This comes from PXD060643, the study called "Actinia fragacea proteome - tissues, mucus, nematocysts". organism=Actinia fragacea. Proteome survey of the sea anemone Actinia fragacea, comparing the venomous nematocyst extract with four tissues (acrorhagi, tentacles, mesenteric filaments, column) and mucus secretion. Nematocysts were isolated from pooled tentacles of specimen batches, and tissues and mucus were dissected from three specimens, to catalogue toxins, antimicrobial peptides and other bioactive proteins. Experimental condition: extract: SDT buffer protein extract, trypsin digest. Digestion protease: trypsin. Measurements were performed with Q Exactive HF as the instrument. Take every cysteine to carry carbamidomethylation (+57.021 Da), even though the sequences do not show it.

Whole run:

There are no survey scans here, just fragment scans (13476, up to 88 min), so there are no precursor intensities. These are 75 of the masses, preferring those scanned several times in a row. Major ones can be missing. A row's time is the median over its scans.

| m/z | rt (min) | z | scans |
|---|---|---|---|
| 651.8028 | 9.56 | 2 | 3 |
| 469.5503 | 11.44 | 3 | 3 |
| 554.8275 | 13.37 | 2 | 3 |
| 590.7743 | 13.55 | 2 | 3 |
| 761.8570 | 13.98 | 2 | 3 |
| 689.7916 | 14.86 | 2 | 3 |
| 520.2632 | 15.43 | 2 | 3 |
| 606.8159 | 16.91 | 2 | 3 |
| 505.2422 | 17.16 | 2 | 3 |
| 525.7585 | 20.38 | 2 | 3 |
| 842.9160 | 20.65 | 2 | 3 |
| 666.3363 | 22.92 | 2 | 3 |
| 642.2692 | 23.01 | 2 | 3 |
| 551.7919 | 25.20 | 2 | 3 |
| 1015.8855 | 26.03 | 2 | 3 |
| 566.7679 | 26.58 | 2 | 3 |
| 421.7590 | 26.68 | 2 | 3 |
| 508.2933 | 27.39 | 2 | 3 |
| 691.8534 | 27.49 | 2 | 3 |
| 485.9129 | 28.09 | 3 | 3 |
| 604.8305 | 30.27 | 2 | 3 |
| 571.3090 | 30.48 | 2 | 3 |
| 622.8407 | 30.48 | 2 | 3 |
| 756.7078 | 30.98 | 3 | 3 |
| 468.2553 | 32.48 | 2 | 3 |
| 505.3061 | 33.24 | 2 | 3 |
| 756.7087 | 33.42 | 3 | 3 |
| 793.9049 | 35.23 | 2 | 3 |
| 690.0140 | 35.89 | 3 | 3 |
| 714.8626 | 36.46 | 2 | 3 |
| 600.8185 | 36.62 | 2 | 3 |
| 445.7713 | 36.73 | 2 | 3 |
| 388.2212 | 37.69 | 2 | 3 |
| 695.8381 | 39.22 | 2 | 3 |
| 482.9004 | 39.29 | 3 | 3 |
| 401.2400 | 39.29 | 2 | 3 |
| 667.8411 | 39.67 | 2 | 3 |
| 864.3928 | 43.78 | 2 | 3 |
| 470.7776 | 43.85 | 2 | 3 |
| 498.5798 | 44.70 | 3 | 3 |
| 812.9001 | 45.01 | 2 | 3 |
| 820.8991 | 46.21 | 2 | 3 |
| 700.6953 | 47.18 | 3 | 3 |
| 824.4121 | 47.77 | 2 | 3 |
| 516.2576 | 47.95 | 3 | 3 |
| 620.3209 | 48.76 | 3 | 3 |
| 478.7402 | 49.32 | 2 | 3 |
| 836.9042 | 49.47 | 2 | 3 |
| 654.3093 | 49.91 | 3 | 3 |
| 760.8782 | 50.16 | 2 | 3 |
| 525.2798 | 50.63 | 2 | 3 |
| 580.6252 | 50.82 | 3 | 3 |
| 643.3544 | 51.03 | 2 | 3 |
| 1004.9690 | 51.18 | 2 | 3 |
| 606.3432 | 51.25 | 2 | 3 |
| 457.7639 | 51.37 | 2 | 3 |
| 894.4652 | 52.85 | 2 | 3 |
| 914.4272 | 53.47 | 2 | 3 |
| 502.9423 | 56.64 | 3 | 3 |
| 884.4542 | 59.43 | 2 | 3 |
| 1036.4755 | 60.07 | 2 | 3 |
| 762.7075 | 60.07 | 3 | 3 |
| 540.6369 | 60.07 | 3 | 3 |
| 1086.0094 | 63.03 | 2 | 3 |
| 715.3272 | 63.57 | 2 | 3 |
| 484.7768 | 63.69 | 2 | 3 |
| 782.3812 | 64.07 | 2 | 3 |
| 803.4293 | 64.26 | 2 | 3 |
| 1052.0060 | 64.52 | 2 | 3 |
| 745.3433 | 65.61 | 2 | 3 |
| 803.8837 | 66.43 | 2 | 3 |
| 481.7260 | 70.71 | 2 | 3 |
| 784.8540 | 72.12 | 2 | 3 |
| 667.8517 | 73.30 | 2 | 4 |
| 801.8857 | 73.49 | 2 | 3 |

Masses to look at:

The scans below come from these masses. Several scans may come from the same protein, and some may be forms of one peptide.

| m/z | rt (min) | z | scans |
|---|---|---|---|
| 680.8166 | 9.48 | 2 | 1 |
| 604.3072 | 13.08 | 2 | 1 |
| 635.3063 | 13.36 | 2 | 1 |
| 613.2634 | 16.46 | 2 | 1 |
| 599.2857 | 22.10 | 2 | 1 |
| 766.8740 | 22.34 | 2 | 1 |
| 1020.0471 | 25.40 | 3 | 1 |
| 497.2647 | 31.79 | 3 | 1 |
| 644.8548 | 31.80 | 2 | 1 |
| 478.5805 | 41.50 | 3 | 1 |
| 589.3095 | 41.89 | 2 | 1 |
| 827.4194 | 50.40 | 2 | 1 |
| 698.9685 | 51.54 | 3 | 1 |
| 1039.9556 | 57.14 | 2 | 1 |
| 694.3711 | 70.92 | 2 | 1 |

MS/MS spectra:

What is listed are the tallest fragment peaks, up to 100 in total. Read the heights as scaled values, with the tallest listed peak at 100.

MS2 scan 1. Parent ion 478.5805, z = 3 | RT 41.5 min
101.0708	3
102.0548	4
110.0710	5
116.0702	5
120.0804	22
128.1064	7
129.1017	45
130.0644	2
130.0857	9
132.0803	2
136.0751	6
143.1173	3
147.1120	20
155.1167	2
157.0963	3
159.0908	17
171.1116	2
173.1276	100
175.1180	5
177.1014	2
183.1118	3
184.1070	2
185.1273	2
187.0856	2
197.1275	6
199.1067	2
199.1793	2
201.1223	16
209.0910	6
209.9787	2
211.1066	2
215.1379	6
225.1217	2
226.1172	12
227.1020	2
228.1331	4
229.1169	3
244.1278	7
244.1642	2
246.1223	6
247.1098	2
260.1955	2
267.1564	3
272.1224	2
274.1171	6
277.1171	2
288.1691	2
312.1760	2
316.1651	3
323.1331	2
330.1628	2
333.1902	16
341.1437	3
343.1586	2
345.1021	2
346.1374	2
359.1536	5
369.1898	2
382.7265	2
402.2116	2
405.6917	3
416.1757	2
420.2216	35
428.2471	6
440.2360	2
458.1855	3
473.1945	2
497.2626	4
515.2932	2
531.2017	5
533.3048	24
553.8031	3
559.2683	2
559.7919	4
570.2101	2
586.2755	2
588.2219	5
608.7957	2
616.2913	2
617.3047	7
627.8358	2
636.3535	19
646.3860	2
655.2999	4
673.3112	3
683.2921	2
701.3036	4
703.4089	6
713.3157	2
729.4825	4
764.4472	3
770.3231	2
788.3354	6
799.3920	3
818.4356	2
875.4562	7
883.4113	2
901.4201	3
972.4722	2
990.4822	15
Interpretation: SIDKDGDGLISWK
Assignment confidence: 99%
From: 45 kDa calcium-binding protein (LOC116293899, A0A6P8HX42, Actinia tenebrosa)
Ion assignments: 147.1120 -> y1, 333.1902 -> y2, 420.2216 -> y3, 533.3048 -> y4, 267.1564 -> y4++, 646.3860 -> y5, 703.4089 -> y6, 818.4356 -> y7, 875.4562 -> y8, 990.4822 -> y9, 559.7919 -> y10++, 617.3047 -> y11++, 201.1223 -> b2, 559.2683 -> b5, 616.2913 -> b6, 788.3354 -> b8, 901.4201 -> b9, 129.1017 -> y1-H2O, 130.0857 -> y1-NH3, 316.1651 -> y2-NH3, 402.2116 -> y3-H2O, 515.2932 -> y4-H2O, 972.4722 -> y9-H2O, 608.7957 -> y11-NH3++, 183.1118 -> b2-H2O, 770.3231 -> b8-H2O, 883.4113 -> b9-H2O, 173.1276 -> a2, 143.1173 -> int. GL-CO, 171.1116 -> int. GL, 229.1169 -> int. ID, 244.1278 -> int. DK, 246.1223 -> int. SW-CO, 274.1171 -> int. SW, 343.1586 -> int. GDGL, 345.1021 -> int. DGDG, 359.1536 -> int. DKD, 416.1757 -> int. DKDG, 159.0908 -> W immonium
Likely co-fragmented peptide: TVELDTFLNDKPVQHR [z=4] - 175.1180 -> y1, 312.1760 -> y2, 330.1628 -> b3, 440.2360 -> y3, 636.3535 -> y5, 764.4472 -> y6

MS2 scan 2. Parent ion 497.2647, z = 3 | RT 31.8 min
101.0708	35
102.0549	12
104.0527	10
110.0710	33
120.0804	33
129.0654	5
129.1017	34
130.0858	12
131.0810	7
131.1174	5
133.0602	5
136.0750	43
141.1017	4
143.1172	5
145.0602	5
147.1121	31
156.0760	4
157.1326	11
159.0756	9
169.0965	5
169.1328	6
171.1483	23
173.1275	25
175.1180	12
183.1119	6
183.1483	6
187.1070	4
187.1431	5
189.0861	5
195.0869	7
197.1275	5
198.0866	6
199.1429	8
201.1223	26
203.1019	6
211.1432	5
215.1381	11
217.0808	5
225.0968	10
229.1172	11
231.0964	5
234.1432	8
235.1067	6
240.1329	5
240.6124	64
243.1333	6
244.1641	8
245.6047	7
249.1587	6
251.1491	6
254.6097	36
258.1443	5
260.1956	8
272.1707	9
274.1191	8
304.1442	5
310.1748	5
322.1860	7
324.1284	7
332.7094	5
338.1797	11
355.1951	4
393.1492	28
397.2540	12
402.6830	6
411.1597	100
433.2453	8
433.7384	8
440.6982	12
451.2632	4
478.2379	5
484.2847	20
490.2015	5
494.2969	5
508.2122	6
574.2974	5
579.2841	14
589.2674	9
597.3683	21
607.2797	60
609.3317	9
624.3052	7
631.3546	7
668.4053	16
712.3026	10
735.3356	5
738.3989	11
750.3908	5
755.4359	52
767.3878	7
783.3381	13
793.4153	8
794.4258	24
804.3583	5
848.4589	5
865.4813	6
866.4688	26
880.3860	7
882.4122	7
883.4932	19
Interpretation: HGESPVQSALSHLK
Assignment confidence: 99%
From: Uncharacterized protein LOC116298900 (LOC116298900, A0A6P8I7V3, Actinia tenebrosa)
Ion assignments: 147.1121 -> y1, 260.1956 -> y2, 397.2540 -> y3, 484.2847 -> y4, 597.3683 -> y5, 668.4053 -> y6, 755.4359 -> y7, 883.4932 -> y8, 195.0869 -> b2, 324.1284 -> b3, 411.1597 -> b4, 508.2122 -> b5, 254.6097 -> b5++, 607.2797 -> b6, 304.1442 -> b6++, 735.3356 -> b7, 129.1017 -> y1-H2O, 130.0858 -> y1-NH3, 865.4813 -> y8-H2O, 866.4688 -> y8-NH3, 433.2453 -> y8-H2O++, 433.7384 -> y8-NH3++, 393.1492 -> b4-H2O, 490.2015 -> b5-H2O, 245.6047 -> b5-H2O++, 589.2674 -> b6-H2O, 804.3583 -> b8-H2O, 402.6830 -> b8-H2O++, 579.2841 -> a6, 131.0810 -> int. SA-CO, 159.0756 -> int. SA, 169.1328 -> int. PV-CO, 173.1275 -> int. LS-CO, 183.1119 -> int. LS-H2O, 189.0861 -> int. ES-CO, 197.1275 -> int. PV, 201.1223 -> int. LS, 217.0808 -> int. ES, 225.0968 -> int. SH, 251.1491 -> int. HL, 338.1797 -> int. LSH, 451.2632 -> int. LSHL, 101.0708 -> Q immonium, 102.0549 -> E immonium, 110.0710 -> H immonium

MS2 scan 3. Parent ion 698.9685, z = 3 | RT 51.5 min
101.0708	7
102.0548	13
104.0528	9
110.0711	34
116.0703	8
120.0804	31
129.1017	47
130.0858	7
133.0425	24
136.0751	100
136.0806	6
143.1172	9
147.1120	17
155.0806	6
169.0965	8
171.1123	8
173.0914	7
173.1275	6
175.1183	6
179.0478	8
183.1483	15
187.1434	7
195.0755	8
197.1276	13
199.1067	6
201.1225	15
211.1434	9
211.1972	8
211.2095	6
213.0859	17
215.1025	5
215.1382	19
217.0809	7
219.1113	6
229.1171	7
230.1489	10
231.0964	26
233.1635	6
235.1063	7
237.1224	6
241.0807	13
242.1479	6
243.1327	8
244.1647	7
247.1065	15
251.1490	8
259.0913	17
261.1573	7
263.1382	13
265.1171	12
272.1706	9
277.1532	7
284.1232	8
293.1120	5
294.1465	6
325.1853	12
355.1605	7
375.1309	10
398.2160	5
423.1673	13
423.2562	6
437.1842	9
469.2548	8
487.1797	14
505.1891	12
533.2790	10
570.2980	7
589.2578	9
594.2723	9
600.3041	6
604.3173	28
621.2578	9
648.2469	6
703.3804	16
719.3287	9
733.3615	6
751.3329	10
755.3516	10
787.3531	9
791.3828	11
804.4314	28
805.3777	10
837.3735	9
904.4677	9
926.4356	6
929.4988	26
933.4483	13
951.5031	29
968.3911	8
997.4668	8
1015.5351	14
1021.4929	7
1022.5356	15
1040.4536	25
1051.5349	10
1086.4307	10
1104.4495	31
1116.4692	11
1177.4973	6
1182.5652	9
Interpretation: EEYTAFLHPEEYEYM[+15.9949]K
Assignment confidence: 90%
From: Reticulocalbin-3 (LOC116296008, A0A6P8HWS6, Actinia tenebrosa)
Ion assignments: 147.1120 -> y1, 294.1465 -> y2, 1104.4495 -> y8, 621.2578 -> y9++, 751.3329 -> y11++, 837.3735 -> y13++, 259.0913 -> b2, 129.1017 -> y1-H2O, 130.0858 -> y1-NH3, 230.1489 -> y2-CH4SO, 1040.4536 -> y8-CH4SO, 1086.4307 -> y8-H2O, 589.2578 -> y9-CH4SO++, 719.3287 -> y11-CH4SO++, 805.3777 -> y13-CH4SO++, 241.0807 -> b2-H2O, 505.1891 -> b4-H2O, 102.0548 -> a1, 231.0964 -> a2, 398.2160 -> int. FLH, 469.2548 -> int. AFLH, 648.2469 -> int. PEEYE, 104.0528 -> M immonium, 110.0711 -> H immonium, 120.0804 -> F immonium, 136.0751 -> Y immonium

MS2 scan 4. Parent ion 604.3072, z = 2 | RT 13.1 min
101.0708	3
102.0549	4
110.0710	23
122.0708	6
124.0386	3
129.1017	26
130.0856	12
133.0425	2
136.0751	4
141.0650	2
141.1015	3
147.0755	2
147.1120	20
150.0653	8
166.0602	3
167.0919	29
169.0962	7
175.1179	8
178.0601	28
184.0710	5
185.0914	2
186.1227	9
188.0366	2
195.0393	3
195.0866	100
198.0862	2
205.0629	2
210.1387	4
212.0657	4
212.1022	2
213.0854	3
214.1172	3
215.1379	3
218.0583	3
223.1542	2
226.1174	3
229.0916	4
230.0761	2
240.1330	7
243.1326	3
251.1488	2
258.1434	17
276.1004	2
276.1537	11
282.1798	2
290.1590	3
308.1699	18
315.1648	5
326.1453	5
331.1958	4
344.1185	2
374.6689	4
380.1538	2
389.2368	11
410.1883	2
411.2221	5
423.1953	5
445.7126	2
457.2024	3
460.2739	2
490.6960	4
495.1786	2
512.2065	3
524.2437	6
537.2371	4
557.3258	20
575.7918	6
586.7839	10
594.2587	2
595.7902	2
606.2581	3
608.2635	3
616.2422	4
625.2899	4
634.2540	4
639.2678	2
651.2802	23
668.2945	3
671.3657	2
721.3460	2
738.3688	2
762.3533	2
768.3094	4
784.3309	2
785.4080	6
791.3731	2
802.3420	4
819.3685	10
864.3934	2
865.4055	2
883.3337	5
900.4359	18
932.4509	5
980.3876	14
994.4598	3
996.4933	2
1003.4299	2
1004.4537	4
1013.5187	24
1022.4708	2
Interpretation: GHLDNNPALEK
Assignment confidence: 99%
From: 60S acidic ribosomal protein P0 (LOC116299765, A0A6P8IEL0, Actinia tenebrosa)
Ion assignments: 147.1120 -> y1, 276.1537 -> y2, 389.2368 -> y3, 460.2739 -> y4, 557.3258 -> y5, 671.3657 -> y6, 785.4080 -> y7, 900.4359 -> y8, 1013.5187 -> y9, 575.7918 -> y10++, 195.0866 -> b2, 308.1699 -> b3, 423.1953 -> b4, 537.2371 -> b5, 651.2802 -> b6, 326.1453 -> b6++, 374.6689 -> b7++, 819.3685 -> b8, 410.1883 -> b8++, 932.4509 -> b9, 129.1017 -> y1-H2O, 130.0856 -> y1-NH3, 258.1434 -> y2-H2O, 996.4933 -> y9-NH3, 290.1590 -> b3-H2O, 634.2540 -> b6-NH3, 802.3420 -> b8-NH3, 167.0919 -> a2, 791.3731 -> a8, 595.7902 -> precursor-NH3++, 141.1015 -> int. PA-CO, 169.0962 -> int. PA, 212.1022 -> int. NP, 215.1379 -> int. LE-CO, 223.1542 -> int. HL-CO, 229.0916 -> int. NN, 230.0761 -> int. DN, 243.1326 -> int. LE, 251.1488 -> int. HL, 282.1798 -> int. PAL, 344.1185 -> int. DNN, 411.2221 -> int. PALE, 457.2024 -> int. LDNN, 102.0549 -> E immonium, 110.0710 -> H immonium

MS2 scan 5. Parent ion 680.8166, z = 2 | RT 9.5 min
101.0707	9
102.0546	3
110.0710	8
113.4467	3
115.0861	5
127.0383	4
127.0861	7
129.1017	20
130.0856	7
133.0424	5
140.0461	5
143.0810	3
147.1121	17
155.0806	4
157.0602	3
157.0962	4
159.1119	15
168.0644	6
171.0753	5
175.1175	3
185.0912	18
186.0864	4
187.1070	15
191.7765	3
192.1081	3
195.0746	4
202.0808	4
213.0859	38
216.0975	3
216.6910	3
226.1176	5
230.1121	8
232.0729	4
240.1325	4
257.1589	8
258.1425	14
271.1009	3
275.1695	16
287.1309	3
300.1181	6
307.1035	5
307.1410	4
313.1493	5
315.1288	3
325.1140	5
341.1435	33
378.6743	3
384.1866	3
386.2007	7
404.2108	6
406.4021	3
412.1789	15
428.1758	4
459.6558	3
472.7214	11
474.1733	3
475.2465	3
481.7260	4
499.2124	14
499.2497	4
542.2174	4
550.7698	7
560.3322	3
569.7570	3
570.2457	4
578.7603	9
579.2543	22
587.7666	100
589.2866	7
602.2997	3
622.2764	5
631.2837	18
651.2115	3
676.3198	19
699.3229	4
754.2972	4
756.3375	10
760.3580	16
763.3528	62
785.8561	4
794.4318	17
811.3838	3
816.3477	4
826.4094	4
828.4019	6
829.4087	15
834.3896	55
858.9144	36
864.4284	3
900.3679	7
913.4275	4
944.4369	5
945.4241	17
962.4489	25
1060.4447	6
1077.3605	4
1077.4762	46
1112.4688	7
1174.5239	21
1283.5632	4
Interpretation: VSPDQASSNAEQK
Assignment confidence: 90%
From: Uncharacterized protein LOC116305921 (LOC116305921, A0A6P8J0W5, Actinia tenebrosa)
Ion assignments: 147.1121 -> y1, 275.1695 -> y2, 404.2108 -> y3, 475.2465 -> y4, 589.2866 -> y5, 676.3198 -> y6, 763.3528 -> y7, 834.3896 -> y8, 962.4489 -> y9, 481.7260 -> y9++, 1077.4762 -> y10, 1174.5239 -> y11, 587.7666 -> y11++, 631.2837 -> y12++, 187.1070 -> b2, 129.1017 -> y1-H2O, 130.0856 -> y1-NH3, 257.1589 -> y2-H2O, 258.1425 -> y2-NH3, 386.2007 -> y3-H2O, 944.4369 -> y9-H2O, 945.4241 -> y9-NH3, 472.7214 -> y9-H2O++, 1060.4447 -> y10-NH3, 578.7603 -> y11-H2O++, 579.2543 -> y11-NH3++, 622.2764 -> y12-H2O++, 159.1119 -> a2, 157.0962 -> int. SP-CO, 185.0912 -> int. SP, 186.0864 -> int. NA, 202.0808 -> int. SN, 213.0859 -> int. PD, 287.1309 -> int. QAS, 300.1181 -> int. SPD, 315.1288 -> int. DQA, 341.1435 -> int. PDQ, 412.1789 -> int. PDQA, 428.1758 -> int. SPDQ, 499.2124 -> int. PDQAS, 101.0707 -> Q immonium, 102.0546 -> E immonium

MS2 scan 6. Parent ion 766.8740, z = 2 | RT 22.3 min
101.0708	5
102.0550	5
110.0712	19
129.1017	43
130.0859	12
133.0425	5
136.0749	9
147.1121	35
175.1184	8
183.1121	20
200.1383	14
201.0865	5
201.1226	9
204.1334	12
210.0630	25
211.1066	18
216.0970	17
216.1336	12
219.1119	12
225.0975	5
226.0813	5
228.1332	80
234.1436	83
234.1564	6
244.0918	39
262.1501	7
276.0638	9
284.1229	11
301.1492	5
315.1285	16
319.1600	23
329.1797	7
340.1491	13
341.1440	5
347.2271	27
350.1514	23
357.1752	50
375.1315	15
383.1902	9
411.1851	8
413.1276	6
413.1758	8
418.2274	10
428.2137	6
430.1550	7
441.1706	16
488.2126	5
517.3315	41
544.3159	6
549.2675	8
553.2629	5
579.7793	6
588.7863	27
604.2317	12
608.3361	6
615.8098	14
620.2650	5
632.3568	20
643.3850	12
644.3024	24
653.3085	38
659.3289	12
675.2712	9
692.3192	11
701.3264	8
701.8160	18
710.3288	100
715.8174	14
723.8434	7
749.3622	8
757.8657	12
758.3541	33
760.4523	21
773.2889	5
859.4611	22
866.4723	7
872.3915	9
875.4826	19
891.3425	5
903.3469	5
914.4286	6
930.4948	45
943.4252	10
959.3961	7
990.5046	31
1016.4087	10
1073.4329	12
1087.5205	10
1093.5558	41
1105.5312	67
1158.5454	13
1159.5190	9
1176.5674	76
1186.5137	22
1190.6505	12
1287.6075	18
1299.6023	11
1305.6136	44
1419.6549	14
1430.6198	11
Interpretation: INEADDDKDGLLSK
Assignment confidence: 99%
From: Reticulocalbin-3 (LOC116296008, A0A6P8HWS6, Actinia tenebrosa)
Ion assignments: 147.1121 -> y1, 234.1436 -> y2, 347.2271 -> y3, 517.3315 -> y5, 632.3568 -> y6, 760.4523 -> y7, 875.4826 -> y8, 990.5046 -> y9, 1105.5312 -> y10, 1176.5674 -> y11, 588.7863 -> y11++, 1305.6136 -> y12, 653.3085 -> y12++, 1419.6549 -> y13, 710.3288 -> y13++, 228.1332 -> b2, 357.1752 -> b3, 428.2137 -> b4, 773.2889 -> b7, 1016.4087 -> b9, 1073.4329 -> b10, 1186.5137 -> b11, 1299.6023 -> b12, 129.1017 -> y1-H2O, 130.0859 -> y1-NH3, 216.1336 -> y2-H2O, 1087.5205 -> y10-H2O, 579.7793 -> y11-H2O++, 1287.6075 -> y12-H2O, 644.3024 -> y12-H2O++, 701.3264 -> y13-H2O++, 701.8160 -> y13-NH3++, 211.1066 -> b2-NH3, 340.1491 -> b3-NH3, 411.1851 -> b4-NH3, 200.1383 -> a2, 329.1797 -> a3, 757.8657 -> precursor-H2O++, 758.3541 -> precursor-NH3++, 183.1121 -> int. LS-H2O, 201.0865 -> int. EA, 201.1226 -> int. LS, 216.0970 -> int. NE-CO, 226.0813 -> int. NE-H2O, 244.0918 -> int. NE, 301.1492 -> int. KDG, 315.1285 -> int. NEA, 430.1550 -> int. NEAD, 102.0550 -> E immonium

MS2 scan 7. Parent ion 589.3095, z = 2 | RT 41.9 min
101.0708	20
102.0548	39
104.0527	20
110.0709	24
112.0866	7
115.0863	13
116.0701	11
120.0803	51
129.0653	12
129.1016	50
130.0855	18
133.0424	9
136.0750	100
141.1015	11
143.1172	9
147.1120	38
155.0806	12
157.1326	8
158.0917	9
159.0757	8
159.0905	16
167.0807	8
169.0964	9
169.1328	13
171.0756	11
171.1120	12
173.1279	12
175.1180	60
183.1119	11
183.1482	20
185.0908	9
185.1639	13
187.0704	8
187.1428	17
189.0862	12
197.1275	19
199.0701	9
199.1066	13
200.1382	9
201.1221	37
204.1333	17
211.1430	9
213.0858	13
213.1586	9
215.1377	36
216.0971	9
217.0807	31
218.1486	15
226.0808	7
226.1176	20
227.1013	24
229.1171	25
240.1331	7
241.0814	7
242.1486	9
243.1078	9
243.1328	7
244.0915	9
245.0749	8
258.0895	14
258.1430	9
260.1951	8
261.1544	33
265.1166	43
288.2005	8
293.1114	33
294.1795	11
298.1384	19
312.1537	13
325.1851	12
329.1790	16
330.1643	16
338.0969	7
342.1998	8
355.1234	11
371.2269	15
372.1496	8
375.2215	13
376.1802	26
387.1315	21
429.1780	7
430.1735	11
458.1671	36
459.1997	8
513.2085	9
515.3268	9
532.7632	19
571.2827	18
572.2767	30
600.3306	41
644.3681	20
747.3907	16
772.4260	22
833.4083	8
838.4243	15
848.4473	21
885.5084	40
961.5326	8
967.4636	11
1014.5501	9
Interpretation: TDITFPQVEK
Assignment confidence: 99%
From: 60S acidic ribosomal protein P0 (LOC116299765, A0A6P8IEL0, Actinia tenebrosa)
Ion assignments: 147.1120 -> y1, 375.2215 -> y3, 600.3306 -> y5, 848.4473 -> y7, 961.5326 -> y8, 217.0807 -> b2, 330.1643 -> b3, 129.1016 -> y1-H2O, 130.0855 -> y1-NH3, 258.1430 -> y2-H2O, 199.0701 -> b2-H2O, 312.1537 -> b3-H2O, 189.0862 -> a2, 101.0708 -> Q immonium, 102.0548 -> E immonium, 120.0803 -> F immonium

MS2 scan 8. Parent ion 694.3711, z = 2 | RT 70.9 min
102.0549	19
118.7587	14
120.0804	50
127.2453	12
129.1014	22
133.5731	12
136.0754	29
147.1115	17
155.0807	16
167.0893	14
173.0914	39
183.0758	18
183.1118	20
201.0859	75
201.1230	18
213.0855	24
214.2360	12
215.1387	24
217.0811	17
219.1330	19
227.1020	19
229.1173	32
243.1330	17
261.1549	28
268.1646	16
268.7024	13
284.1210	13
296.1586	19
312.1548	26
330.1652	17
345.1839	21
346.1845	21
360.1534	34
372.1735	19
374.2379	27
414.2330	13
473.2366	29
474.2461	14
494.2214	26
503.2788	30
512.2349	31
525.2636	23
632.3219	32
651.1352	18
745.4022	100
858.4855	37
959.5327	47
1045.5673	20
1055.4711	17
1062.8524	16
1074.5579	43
Interpretation: EALDTILEELNK
Assignment confidence: 99%
From: Vacuolar protein-sorting-associated protein 25 (LOC116294673, A0A6P8HZS5, Actinia tenebrosa)
Ion assignments: 147.1115 -> y1, 261.1549 -> y2, 374.2379 -> y3, 503.2788 -> y4, 632.3219 -> y5, 745.4022 -> y6, 858.4855 -> y7, 959.5327 -> y8, 1074.5579 -> y9, 201.0859 -> b2, 129.1014 -> y1-H2O, 183.0758 -> b2-H2O, 296.1586 -> b3-H2O, 512.2349 -> b5-H2O, 102.0549 -> a1, 173.0914 -> a2, 201.1230 -> int. LD-CO, 215.1387 -> int. TI, 217.0811 -> int. DT, 229.1173 -> int. LD, 243.1330 -> int. LE, 312.1548 -> int. LDT-H2O, 330.1652 -> int. LDT, 372.1735 -> int. LEE

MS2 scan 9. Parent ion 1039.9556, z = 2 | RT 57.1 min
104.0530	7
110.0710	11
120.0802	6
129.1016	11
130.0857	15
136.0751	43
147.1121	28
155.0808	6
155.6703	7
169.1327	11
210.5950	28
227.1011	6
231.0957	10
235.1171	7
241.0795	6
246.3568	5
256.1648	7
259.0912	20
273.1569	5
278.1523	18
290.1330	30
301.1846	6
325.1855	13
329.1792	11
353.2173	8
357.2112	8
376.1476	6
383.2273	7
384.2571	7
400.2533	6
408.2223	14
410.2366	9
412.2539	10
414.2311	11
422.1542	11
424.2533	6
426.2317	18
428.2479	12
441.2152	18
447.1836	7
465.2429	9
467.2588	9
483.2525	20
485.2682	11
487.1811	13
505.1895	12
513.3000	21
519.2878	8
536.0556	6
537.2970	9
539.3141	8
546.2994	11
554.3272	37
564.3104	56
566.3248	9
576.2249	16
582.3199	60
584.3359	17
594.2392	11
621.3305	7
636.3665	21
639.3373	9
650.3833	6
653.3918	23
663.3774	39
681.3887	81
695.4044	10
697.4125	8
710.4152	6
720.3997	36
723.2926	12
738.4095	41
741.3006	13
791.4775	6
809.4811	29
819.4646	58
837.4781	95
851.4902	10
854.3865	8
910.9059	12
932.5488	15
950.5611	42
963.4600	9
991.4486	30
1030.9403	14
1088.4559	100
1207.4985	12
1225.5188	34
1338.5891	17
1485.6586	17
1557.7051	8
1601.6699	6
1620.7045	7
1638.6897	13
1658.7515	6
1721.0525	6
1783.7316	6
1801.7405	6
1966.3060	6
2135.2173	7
Compared with scan 3, the neutral mass is about 15.99 Da lighter. Recurring here: that scan's b2 and y1. Shifted by that mass: that scan's y2 to 278.1523, y8 to 1088.4559.
Interpretation: EEYTAFLHPEEYEYMK
Assignment confidence: 99%
From: Reticulocalbin-3 (LOC116296008, A0A6P8HWS6, Actinia tenebrosa)
Ion assignments: 147.1121 -> y1, 278.1523 -> y2, 441.2152 -> y3, 1088.4559 -> y8, 1225.5188 -> y9, 1338.5891 -> y10, 1485.6586 -> y11, 910.9059 -> y14++, 259.0912 -> b2, 422.1542 -> b3, 594.2392 -> b5, 741.3006 -> b6, 854.3865 -> b7, 991.4486 -> b8, 1638.6897 -> b13, 1801.7405 -> b14, 129.1016 -> y1-H2O, 130.0857 -> y1-NH3, 1207.4985 -> y9-H2O, 241.0795 -> b2-H2O, 505.1895 -> b4-H2O, 576.2249 -> b5-H2O, 723.2926 -> b6-H2O, 1783.7316 -> b14-H2O, 231.0957 -> a2, 1030.9403 -> precursor-H2O++, 104.0530 -> M immonium, 110.0710 -> H immonium, 120.0802 -> F immonium, 136.0751 -> Y immonium

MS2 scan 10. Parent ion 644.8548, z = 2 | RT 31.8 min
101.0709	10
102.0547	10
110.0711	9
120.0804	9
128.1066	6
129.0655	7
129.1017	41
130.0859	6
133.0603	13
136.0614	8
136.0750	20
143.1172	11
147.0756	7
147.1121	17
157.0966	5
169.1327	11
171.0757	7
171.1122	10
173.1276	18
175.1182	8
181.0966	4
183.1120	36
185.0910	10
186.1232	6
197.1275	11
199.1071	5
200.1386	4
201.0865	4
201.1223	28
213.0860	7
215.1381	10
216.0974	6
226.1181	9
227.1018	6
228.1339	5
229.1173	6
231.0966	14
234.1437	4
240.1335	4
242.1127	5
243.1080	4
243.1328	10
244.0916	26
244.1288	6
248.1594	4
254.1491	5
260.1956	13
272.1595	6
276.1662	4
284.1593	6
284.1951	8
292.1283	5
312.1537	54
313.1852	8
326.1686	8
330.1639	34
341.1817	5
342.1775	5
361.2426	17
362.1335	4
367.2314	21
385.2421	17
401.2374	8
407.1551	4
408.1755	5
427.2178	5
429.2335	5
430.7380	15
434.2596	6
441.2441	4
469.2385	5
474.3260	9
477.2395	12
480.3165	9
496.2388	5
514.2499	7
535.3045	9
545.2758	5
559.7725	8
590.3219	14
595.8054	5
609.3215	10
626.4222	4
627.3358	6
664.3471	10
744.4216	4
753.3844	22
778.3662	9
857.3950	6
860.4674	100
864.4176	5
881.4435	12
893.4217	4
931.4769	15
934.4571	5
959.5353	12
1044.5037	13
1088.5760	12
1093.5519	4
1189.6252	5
Interpretation: VTEVPVETSISK
Assignment confidence: 99%
From: Uncharacterized protein LOC116286332 (LOC116286332, A0A6P8H7J3, Actinia tenebrosa)
Ion assignments: 147.1121 -> y1, 234.1437 -> y2, 434.2596 -> y4, 535.3045 -> y5, 664.3471 -> y6, 860.4674 -> y8, 430.7380 -> y8++, 959.5353 -> y9, 1088.5760 -> y10, 1189.6252 -> y11, 201.1223 -> b2, 330.1639 -> b3, 429.2335 -> b4, 129.1017 -> y1-H2O, 130.0859 -> y1-NH3, 183.1120 -> b2-H2O, 312.1537 -> b3-H2O, 173.1276 -> a2, 401.2374 -> a4, 326.1686 -> int. EVP, 427.2178 -> int. TEVP, 514.2499 -> int. PVETS, 627.3358 -> int. PVETSI, 102.0547 -> E immonium

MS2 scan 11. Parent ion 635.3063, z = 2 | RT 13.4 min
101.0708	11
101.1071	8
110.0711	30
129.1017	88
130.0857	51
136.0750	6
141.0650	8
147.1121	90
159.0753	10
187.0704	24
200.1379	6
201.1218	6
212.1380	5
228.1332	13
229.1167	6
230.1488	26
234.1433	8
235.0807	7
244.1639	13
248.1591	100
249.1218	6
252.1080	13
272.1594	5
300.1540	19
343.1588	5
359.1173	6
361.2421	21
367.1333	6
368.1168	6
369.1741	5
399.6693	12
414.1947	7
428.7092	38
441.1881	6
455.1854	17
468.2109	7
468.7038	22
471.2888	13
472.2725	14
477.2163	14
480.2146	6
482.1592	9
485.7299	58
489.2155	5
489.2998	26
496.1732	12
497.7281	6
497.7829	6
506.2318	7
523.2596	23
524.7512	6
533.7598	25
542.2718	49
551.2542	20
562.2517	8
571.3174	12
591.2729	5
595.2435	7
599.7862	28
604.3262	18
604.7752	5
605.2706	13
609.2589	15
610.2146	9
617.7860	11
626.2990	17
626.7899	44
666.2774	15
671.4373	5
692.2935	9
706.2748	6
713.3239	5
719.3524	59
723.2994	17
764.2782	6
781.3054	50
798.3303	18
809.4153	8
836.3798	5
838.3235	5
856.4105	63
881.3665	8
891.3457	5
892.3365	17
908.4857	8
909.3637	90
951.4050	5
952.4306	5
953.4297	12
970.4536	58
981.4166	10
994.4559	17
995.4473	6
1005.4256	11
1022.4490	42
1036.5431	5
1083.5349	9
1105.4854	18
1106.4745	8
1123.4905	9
Interpretation: ADINHDDQLTK
Assignment confidence: 99%
From: Reticulocalbin-3 (LOC116296008, A0A6P8HWS6, Actinia tenebrosa)
Ion assignments: 147.1121 -> y1, 248.1591 -> y2, 361.2421 -> y3, 489.2998 -> y4, 604.3262 -> y5, 719.3524 -> y6, 856.4105 -> y7, 428.7092 -> y7++, 970.4536 -> y8, 485.7299 -> y8++, 1083.5349 -> y9, 542.2718 -> y9++, 599.7862 -> y10++, 187.0704 -> b2, 300.1540 -> b3, 414.1947 -> b4, 551.2542 -> b5, 666.2774 -> b6, 781.3054 -> b7, 909.3637 -> b8, 455.1854 -> b8++, 1022.4490 -> b9, 1123.4905 -> b10, 562.2517 -> b10++, 129.1017 -> y1-H2O, 130.0857 -> y1-NH3, 230.1488 -> y2-H2O, 471.2888 -> y4-H2O, 472.2725 -> y4-NH3, 953.4297 -> y8-NH3, 477.2163 -> y8-NH3++, 533.7598 -> y9-NH3++, 591.2729 -> y10-NH3++, 764.2782 -> b7-NH3, 891.3457 -> b8-H2O, 892.3365 -> b8-NH3, 1005.4256 -> b9-NH3, 1105.4854 -> b10-H2O, 1106.4745 -> b10-NH3, 159.0753 -> a2, 272.1594 -> a3, 523.2596 -> a5, 881.3665 -> a8, 994.4559 -> a9, 626.2990 -> precursor-H2O++, 626.7899 -> precursor-NH3++, 200.1379 -> int. IN-CO, 201.1218 -> int. DI-CO, 228.1332 -> int. IN, 229.1167 -> int. DI, 252.1080 -> int. NH, 343.1588 -> int. DIN, 359.1173 -> int. DDQ, 367.1333 -> int. NHD, 368.1168 -> int. HDD, 480.2146 -> int. DINH, 482.1592 -> int. NHDD, 496.1732 -> int. HDDQ, 101.0708 -> Q immonium, 101.1071 -> K immonium, 110.0711 -> H immonium

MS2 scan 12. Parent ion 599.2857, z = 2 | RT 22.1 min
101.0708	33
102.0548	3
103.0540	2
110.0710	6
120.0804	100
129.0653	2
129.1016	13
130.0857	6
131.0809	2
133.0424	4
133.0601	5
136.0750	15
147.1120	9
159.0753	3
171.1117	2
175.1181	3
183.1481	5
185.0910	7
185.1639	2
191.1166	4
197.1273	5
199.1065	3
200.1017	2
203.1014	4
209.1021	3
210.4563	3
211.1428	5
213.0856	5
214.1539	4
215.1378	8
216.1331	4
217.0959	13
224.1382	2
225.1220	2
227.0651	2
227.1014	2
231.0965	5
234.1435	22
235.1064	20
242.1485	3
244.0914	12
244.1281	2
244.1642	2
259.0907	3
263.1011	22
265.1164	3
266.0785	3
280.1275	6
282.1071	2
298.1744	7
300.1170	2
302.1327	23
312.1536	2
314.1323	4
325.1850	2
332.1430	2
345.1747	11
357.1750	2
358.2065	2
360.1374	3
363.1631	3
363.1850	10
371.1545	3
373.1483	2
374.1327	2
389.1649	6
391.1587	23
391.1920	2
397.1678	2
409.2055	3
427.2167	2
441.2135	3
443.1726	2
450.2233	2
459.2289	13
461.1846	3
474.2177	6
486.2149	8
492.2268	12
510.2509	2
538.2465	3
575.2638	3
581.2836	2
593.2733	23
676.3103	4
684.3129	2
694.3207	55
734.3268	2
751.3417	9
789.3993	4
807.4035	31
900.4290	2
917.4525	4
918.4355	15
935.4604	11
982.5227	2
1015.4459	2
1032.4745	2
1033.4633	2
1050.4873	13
Interpretation: FDQLTTEESK
Assignment confidence: 99%
From: Reticulocalbin-3 (LOC116296008, A0A6P8HWS6, Actinia tenebrosa)
Ion assignments: 147.1120 -> y1, 234.1435 -> y2, 363.1850 -> y3, 492.2268 -> y4, 593.2733 -> y5, 694.3207 -> y6, 807.4035 -> y7, 935.4604 -> y8, 1050.4873 -> y9, 263.1011 -> b2, 391.1587 -> b3, 129.1016 -> y1-H2O, 130.0857 -> y1-NH3, 216.1331 -> y2-H2O, 345.1747 -> y3-H2O, 474.2177 -> y4-H2O, 575.2638 -> y5-H2O, 676.3103 -> y6-H2O, 789.3993 -> y7-H2O, 917.4525 -> y8-H2O, 918.4355 -> y8-NH3, 459.2289 -> y8-H2O++, 1032.4745 -> y9-H2O, 1033.4633 -> y9-NH3, 373.1483 -> b3-H2O, 374.1327 -> b3-NH3, 235.1064 -> a2, 363.1631 -> a3, 185.0910 -> int. TT-H2O, 197.1273 -> int. LT-H2O, 203.1014 -> int. TT, 213.0856 -> int. TE-H2O, 214.1539 -> int. QL-CO, 215.1378 -> int. LT, 231.0965 -> int. TE, 242.1485 -> int. QL, 244.0914 -> int. DQ, 259.0907 -> int. EE, 314.1323 -> int. TTE-H2O, 332.1430 -> int. TTE, 357.1750 -> int. DQL, 360.1374 -> int. TEE, 461.1846 -> int. TTEE, 101.0708 -> Q immonium, 102.0548 -> E immonium, 120.0804 -> F immonium

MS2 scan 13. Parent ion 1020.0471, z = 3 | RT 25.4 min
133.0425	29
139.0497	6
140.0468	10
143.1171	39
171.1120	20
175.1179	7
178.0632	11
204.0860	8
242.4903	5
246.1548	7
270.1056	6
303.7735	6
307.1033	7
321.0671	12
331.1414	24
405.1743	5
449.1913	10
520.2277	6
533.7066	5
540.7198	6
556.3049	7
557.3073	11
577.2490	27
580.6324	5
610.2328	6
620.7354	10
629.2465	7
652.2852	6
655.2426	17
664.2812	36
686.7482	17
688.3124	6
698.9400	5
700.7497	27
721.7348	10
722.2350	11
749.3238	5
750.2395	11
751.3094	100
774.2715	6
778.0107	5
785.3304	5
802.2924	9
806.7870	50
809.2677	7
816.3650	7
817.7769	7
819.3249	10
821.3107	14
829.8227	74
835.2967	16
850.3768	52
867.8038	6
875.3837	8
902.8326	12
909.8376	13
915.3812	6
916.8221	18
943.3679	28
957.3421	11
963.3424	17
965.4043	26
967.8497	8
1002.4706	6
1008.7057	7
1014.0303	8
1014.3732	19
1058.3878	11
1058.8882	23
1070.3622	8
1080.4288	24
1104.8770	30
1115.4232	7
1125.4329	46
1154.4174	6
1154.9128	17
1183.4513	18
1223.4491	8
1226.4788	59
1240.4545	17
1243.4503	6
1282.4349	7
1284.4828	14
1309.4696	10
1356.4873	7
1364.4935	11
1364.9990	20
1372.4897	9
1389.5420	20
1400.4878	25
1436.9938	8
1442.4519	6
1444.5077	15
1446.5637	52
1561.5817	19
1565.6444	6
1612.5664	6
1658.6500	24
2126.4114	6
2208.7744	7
Interpretation: unassigned

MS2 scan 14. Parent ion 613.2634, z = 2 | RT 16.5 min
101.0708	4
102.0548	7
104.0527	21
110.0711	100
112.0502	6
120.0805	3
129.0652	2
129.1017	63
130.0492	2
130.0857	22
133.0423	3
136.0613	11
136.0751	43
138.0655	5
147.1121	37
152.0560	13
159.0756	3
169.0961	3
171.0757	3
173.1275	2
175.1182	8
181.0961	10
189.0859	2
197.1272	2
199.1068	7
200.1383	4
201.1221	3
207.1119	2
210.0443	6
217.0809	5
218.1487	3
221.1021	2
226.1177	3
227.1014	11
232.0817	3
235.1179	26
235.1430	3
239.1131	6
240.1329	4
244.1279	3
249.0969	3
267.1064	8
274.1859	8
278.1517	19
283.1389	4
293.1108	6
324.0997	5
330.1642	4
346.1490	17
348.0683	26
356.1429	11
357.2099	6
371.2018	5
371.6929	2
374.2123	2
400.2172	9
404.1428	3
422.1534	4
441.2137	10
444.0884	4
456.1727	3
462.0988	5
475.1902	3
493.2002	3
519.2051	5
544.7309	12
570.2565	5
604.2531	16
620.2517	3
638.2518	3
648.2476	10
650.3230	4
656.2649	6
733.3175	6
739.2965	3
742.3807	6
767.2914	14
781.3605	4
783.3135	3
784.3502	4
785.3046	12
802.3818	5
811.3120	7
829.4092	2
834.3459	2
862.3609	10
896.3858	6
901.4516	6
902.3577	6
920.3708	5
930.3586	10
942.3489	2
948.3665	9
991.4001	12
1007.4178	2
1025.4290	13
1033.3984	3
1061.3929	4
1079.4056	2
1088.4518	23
Relative to scan 9, this peptide measures about 853.38 Da lighter. Shared peaks include that scan's y1, y2, y3 and y8. Shifted by that mass: that scan's b13 to 785.3046 (b6 here), b14 to 948.3665 (b7 here).
Interpretation: HPEEYEYMK
Assignment confidence: 99%
From: Reticulocalbin-3 (LOC116296008, A0A6P8HWS6, Actinia tenebrosa)
Ion assignments: 147.1121 -> y1, 278.1517 -> y2, 441.2137 -> y3, 570.2565 -> y4, 733.3175 -> y5, 862.3609 -> y6, 991.4001 -> y7, 1088.4518 -> y8, 544.7309 -> y8++, 235.1179 -> b2, 493.2002 -> b4, 656.2649 -> b5, 785.3046 -> b6, 948.3665 -> b7, 1079.4056 -> b8, 129.1017 -> y1-H2O, 130.0857 -> y1-NH3, 346.1490 -> b3-H2O, 475.1902 -> b4-H2O, 638.2518 -> b5-H2O, 767.2914 -> b6-H2O, 930.3586 -> b7-H2O, 1061.3929 -> b8-H2O, 920.3708 -> a7, 604.2531 -> precursor-H2O++, 199.1068 -> int. PE-CO, 227.1014 -> int. PE, 293.1108 -> int. EY, 356.1429 -> int. PEE, 404.1428 -> int. EEY-H2O, 422.1534 -> int. EEY, 456.1727 -> int. YEY, 519.2051 -> int. PEEY, 648.2476 -> int. PEEYE, 811.3120 -> int. PEEYEY, 102.0548 -> E immonium, 104.0527 -> M immonium, 110.0711 -> H immonium, 136.0751 -> Y immonium

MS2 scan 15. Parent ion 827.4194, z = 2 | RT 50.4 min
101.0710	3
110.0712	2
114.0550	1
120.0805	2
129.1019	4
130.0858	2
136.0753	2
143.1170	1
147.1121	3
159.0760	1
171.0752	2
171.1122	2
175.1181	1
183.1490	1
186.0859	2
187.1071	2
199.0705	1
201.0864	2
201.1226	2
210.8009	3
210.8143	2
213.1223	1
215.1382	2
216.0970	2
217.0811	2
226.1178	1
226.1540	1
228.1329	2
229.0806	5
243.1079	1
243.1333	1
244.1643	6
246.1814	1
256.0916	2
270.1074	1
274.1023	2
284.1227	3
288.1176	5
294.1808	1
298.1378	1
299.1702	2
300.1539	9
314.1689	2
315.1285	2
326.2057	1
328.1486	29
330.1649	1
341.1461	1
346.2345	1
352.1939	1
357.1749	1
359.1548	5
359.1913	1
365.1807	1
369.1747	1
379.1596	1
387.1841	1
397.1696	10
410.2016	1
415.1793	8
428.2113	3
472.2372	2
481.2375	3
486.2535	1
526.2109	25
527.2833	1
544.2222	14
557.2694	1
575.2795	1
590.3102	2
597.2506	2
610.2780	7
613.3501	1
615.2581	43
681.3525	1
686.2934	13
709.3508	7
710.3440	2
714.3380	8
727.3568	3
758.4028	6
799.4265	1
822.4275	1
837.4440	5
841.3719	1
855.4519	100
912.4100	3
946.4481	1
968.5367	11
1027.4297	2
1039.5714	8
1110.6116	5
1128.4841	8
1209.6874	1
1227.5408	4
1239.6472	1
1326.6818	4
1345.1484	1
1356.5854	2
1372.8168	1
Interpretation: [+42.0106]-ADVSEAALPPASQEVK
Assignment confidence: 99%
From: Serine/threonine-protein phosphatase 2A activator (LOC116291954, A0A6P8HQU3, Actinia tenebrosa)
Ion assignments: 147.1121 -> y1, 246.1814 -> y2, 590.3102 -> y5, 758.4028 -> y7, 855.4519 -> y8, 968.5367 -> y9, 1039.5714 -> y10, 1110.6116 -> y11, 1239.6472 -> y12, 1326.6818 -> y13, 114.0550 -> b1, 229.0806 -> b2, 328.1486 -> b3, 415.1793 -> b4, 544.2222 -> b5, 615.2581 -> b6, 686.2934 -> b7, 129.1019 -> y1-H2O, 130.0858 -> y1-NH3, 486.2535 -> y4-NH3, 837.4440 -> y8-H2O, 397.1696 -> b4-H2O, 526.2109 -> b5-H2O, 597.2506 -> b6-H2O, 201.0864 -> a2, 300.1539 -> a3, 387.1841 -> a4, 159.0760 -> int. AS, 187.1071 -> int. VS, 199.0705 -> int. SE-H2O, 216.0970 -> int. SQ, 217.0811 -> int. SE, 270.1074 -> int. SEA-H2O, 288.1176 -> int. SEA, 357.1749 -> int. QEV, 359.1548 -> int. SEAA, 481.2375 -> int. PPASQ, 610.2780 -> int. PPASQE, 101.0710 -> Q immonium
Likely co-fragmented peptide: IGQEVTDAMTEDAFK [z=2] - 171.1122 -> b2, 294.1808 -> y2, 299.1702 -> b3, 428.2113 -> b4, 527.2833 -> b5, 841.3719 -> y7, 912.4100 -> y8, 1027.4297 -> y9, 1128.4841 -> y10, 1356.5854 -> y12

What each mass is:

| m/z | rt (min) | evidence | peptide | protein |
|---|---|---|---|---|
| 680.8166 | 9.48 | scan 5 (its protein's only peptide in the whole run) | VSPDQASSNAEQK | Uncharacterized protein LOC116305921 (A0A6P8J0W5) (rests on one peptide) |
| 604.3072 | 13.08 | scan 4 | GHLDNNPALEK | 60S acidic ribosomal protein P0 (A0A6P8IEL0) |
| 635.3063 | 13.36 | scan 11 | ADINHDDQLTK | Reticulocalbin-3 (A0A6P8HWS6) |
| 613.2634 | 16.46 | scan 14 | HPEEYEYMK | Reticulocalbin-3 (A0A6P8HWS6) |
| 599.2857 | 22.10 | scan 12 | FDQLTTEESK | Reticulocalbin-3 (A0A6P8HWS6) |
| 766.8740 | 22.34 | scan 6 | INEADDDKDGLLSK | Reticulocalbin-3 (A0A6P8HWS6) |
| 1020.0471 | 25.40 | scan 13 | unknown | - |
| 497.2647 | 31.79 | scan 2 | HGESPVQSALSHLK | Uncharacterized protein LOC116298900 (A0A6P8I7V3) |
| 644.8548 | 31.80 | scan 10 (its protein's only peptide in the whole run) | VTEVPVETSISK | Uncharacterized protein LOC116286332 (A0A6P8H7J3) (rests on one peptide) |
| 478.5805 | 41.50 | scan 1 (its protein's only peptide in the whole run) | SIDKDGDGLISWK | 45 kDa calcium-binding protein (A0A6P8HX42) (rests on one peptide) |
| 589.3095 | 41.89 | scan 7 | TDITFPQVEK | 60S acidic ribosomal protein P0 (A0A6P8IEL0) |
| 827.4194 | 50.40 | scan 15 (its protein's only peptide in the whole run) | [+42.0106]-ADVSEAALPPASQEVK | Serine/threonine-protein phosphatase 2A activator (A0A6P8HQU3) (rests on one peptide) |
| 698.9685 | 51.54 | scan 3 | EEYTAFLHPEEYEYM[+15.9949]K | Reticulocalbin-3 (A0A6P8HWS6) |
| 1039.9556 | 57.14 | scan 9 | EEYTAFLHPEEYEYMK | Reticulocalbin-3 (A0A6P8HWS6) |
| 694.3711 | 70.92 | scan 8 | EALDTILEELNK | Vacuolar protein-sorting-associated protein 25 (A0A6P8HZS5) |

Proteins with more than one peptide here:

- Scans 3, 6, 9, 11, 12 and 14: 5 peptides of Reticulocalbin-3 (LOC116296008, A0A6P8HWS6, Actinia tenebrosa). These scans cover residues 64-73, 181-207 and 295-308 of its 337 residues.
- Scans 4 and 7: 2 peptides of 60S acidic ribosomal protein P0 (LOC116299765, A0A6P8IEL0, Actinia tenebrosa). These scans cover residues 67-77 and 255-264 of its 317 residues.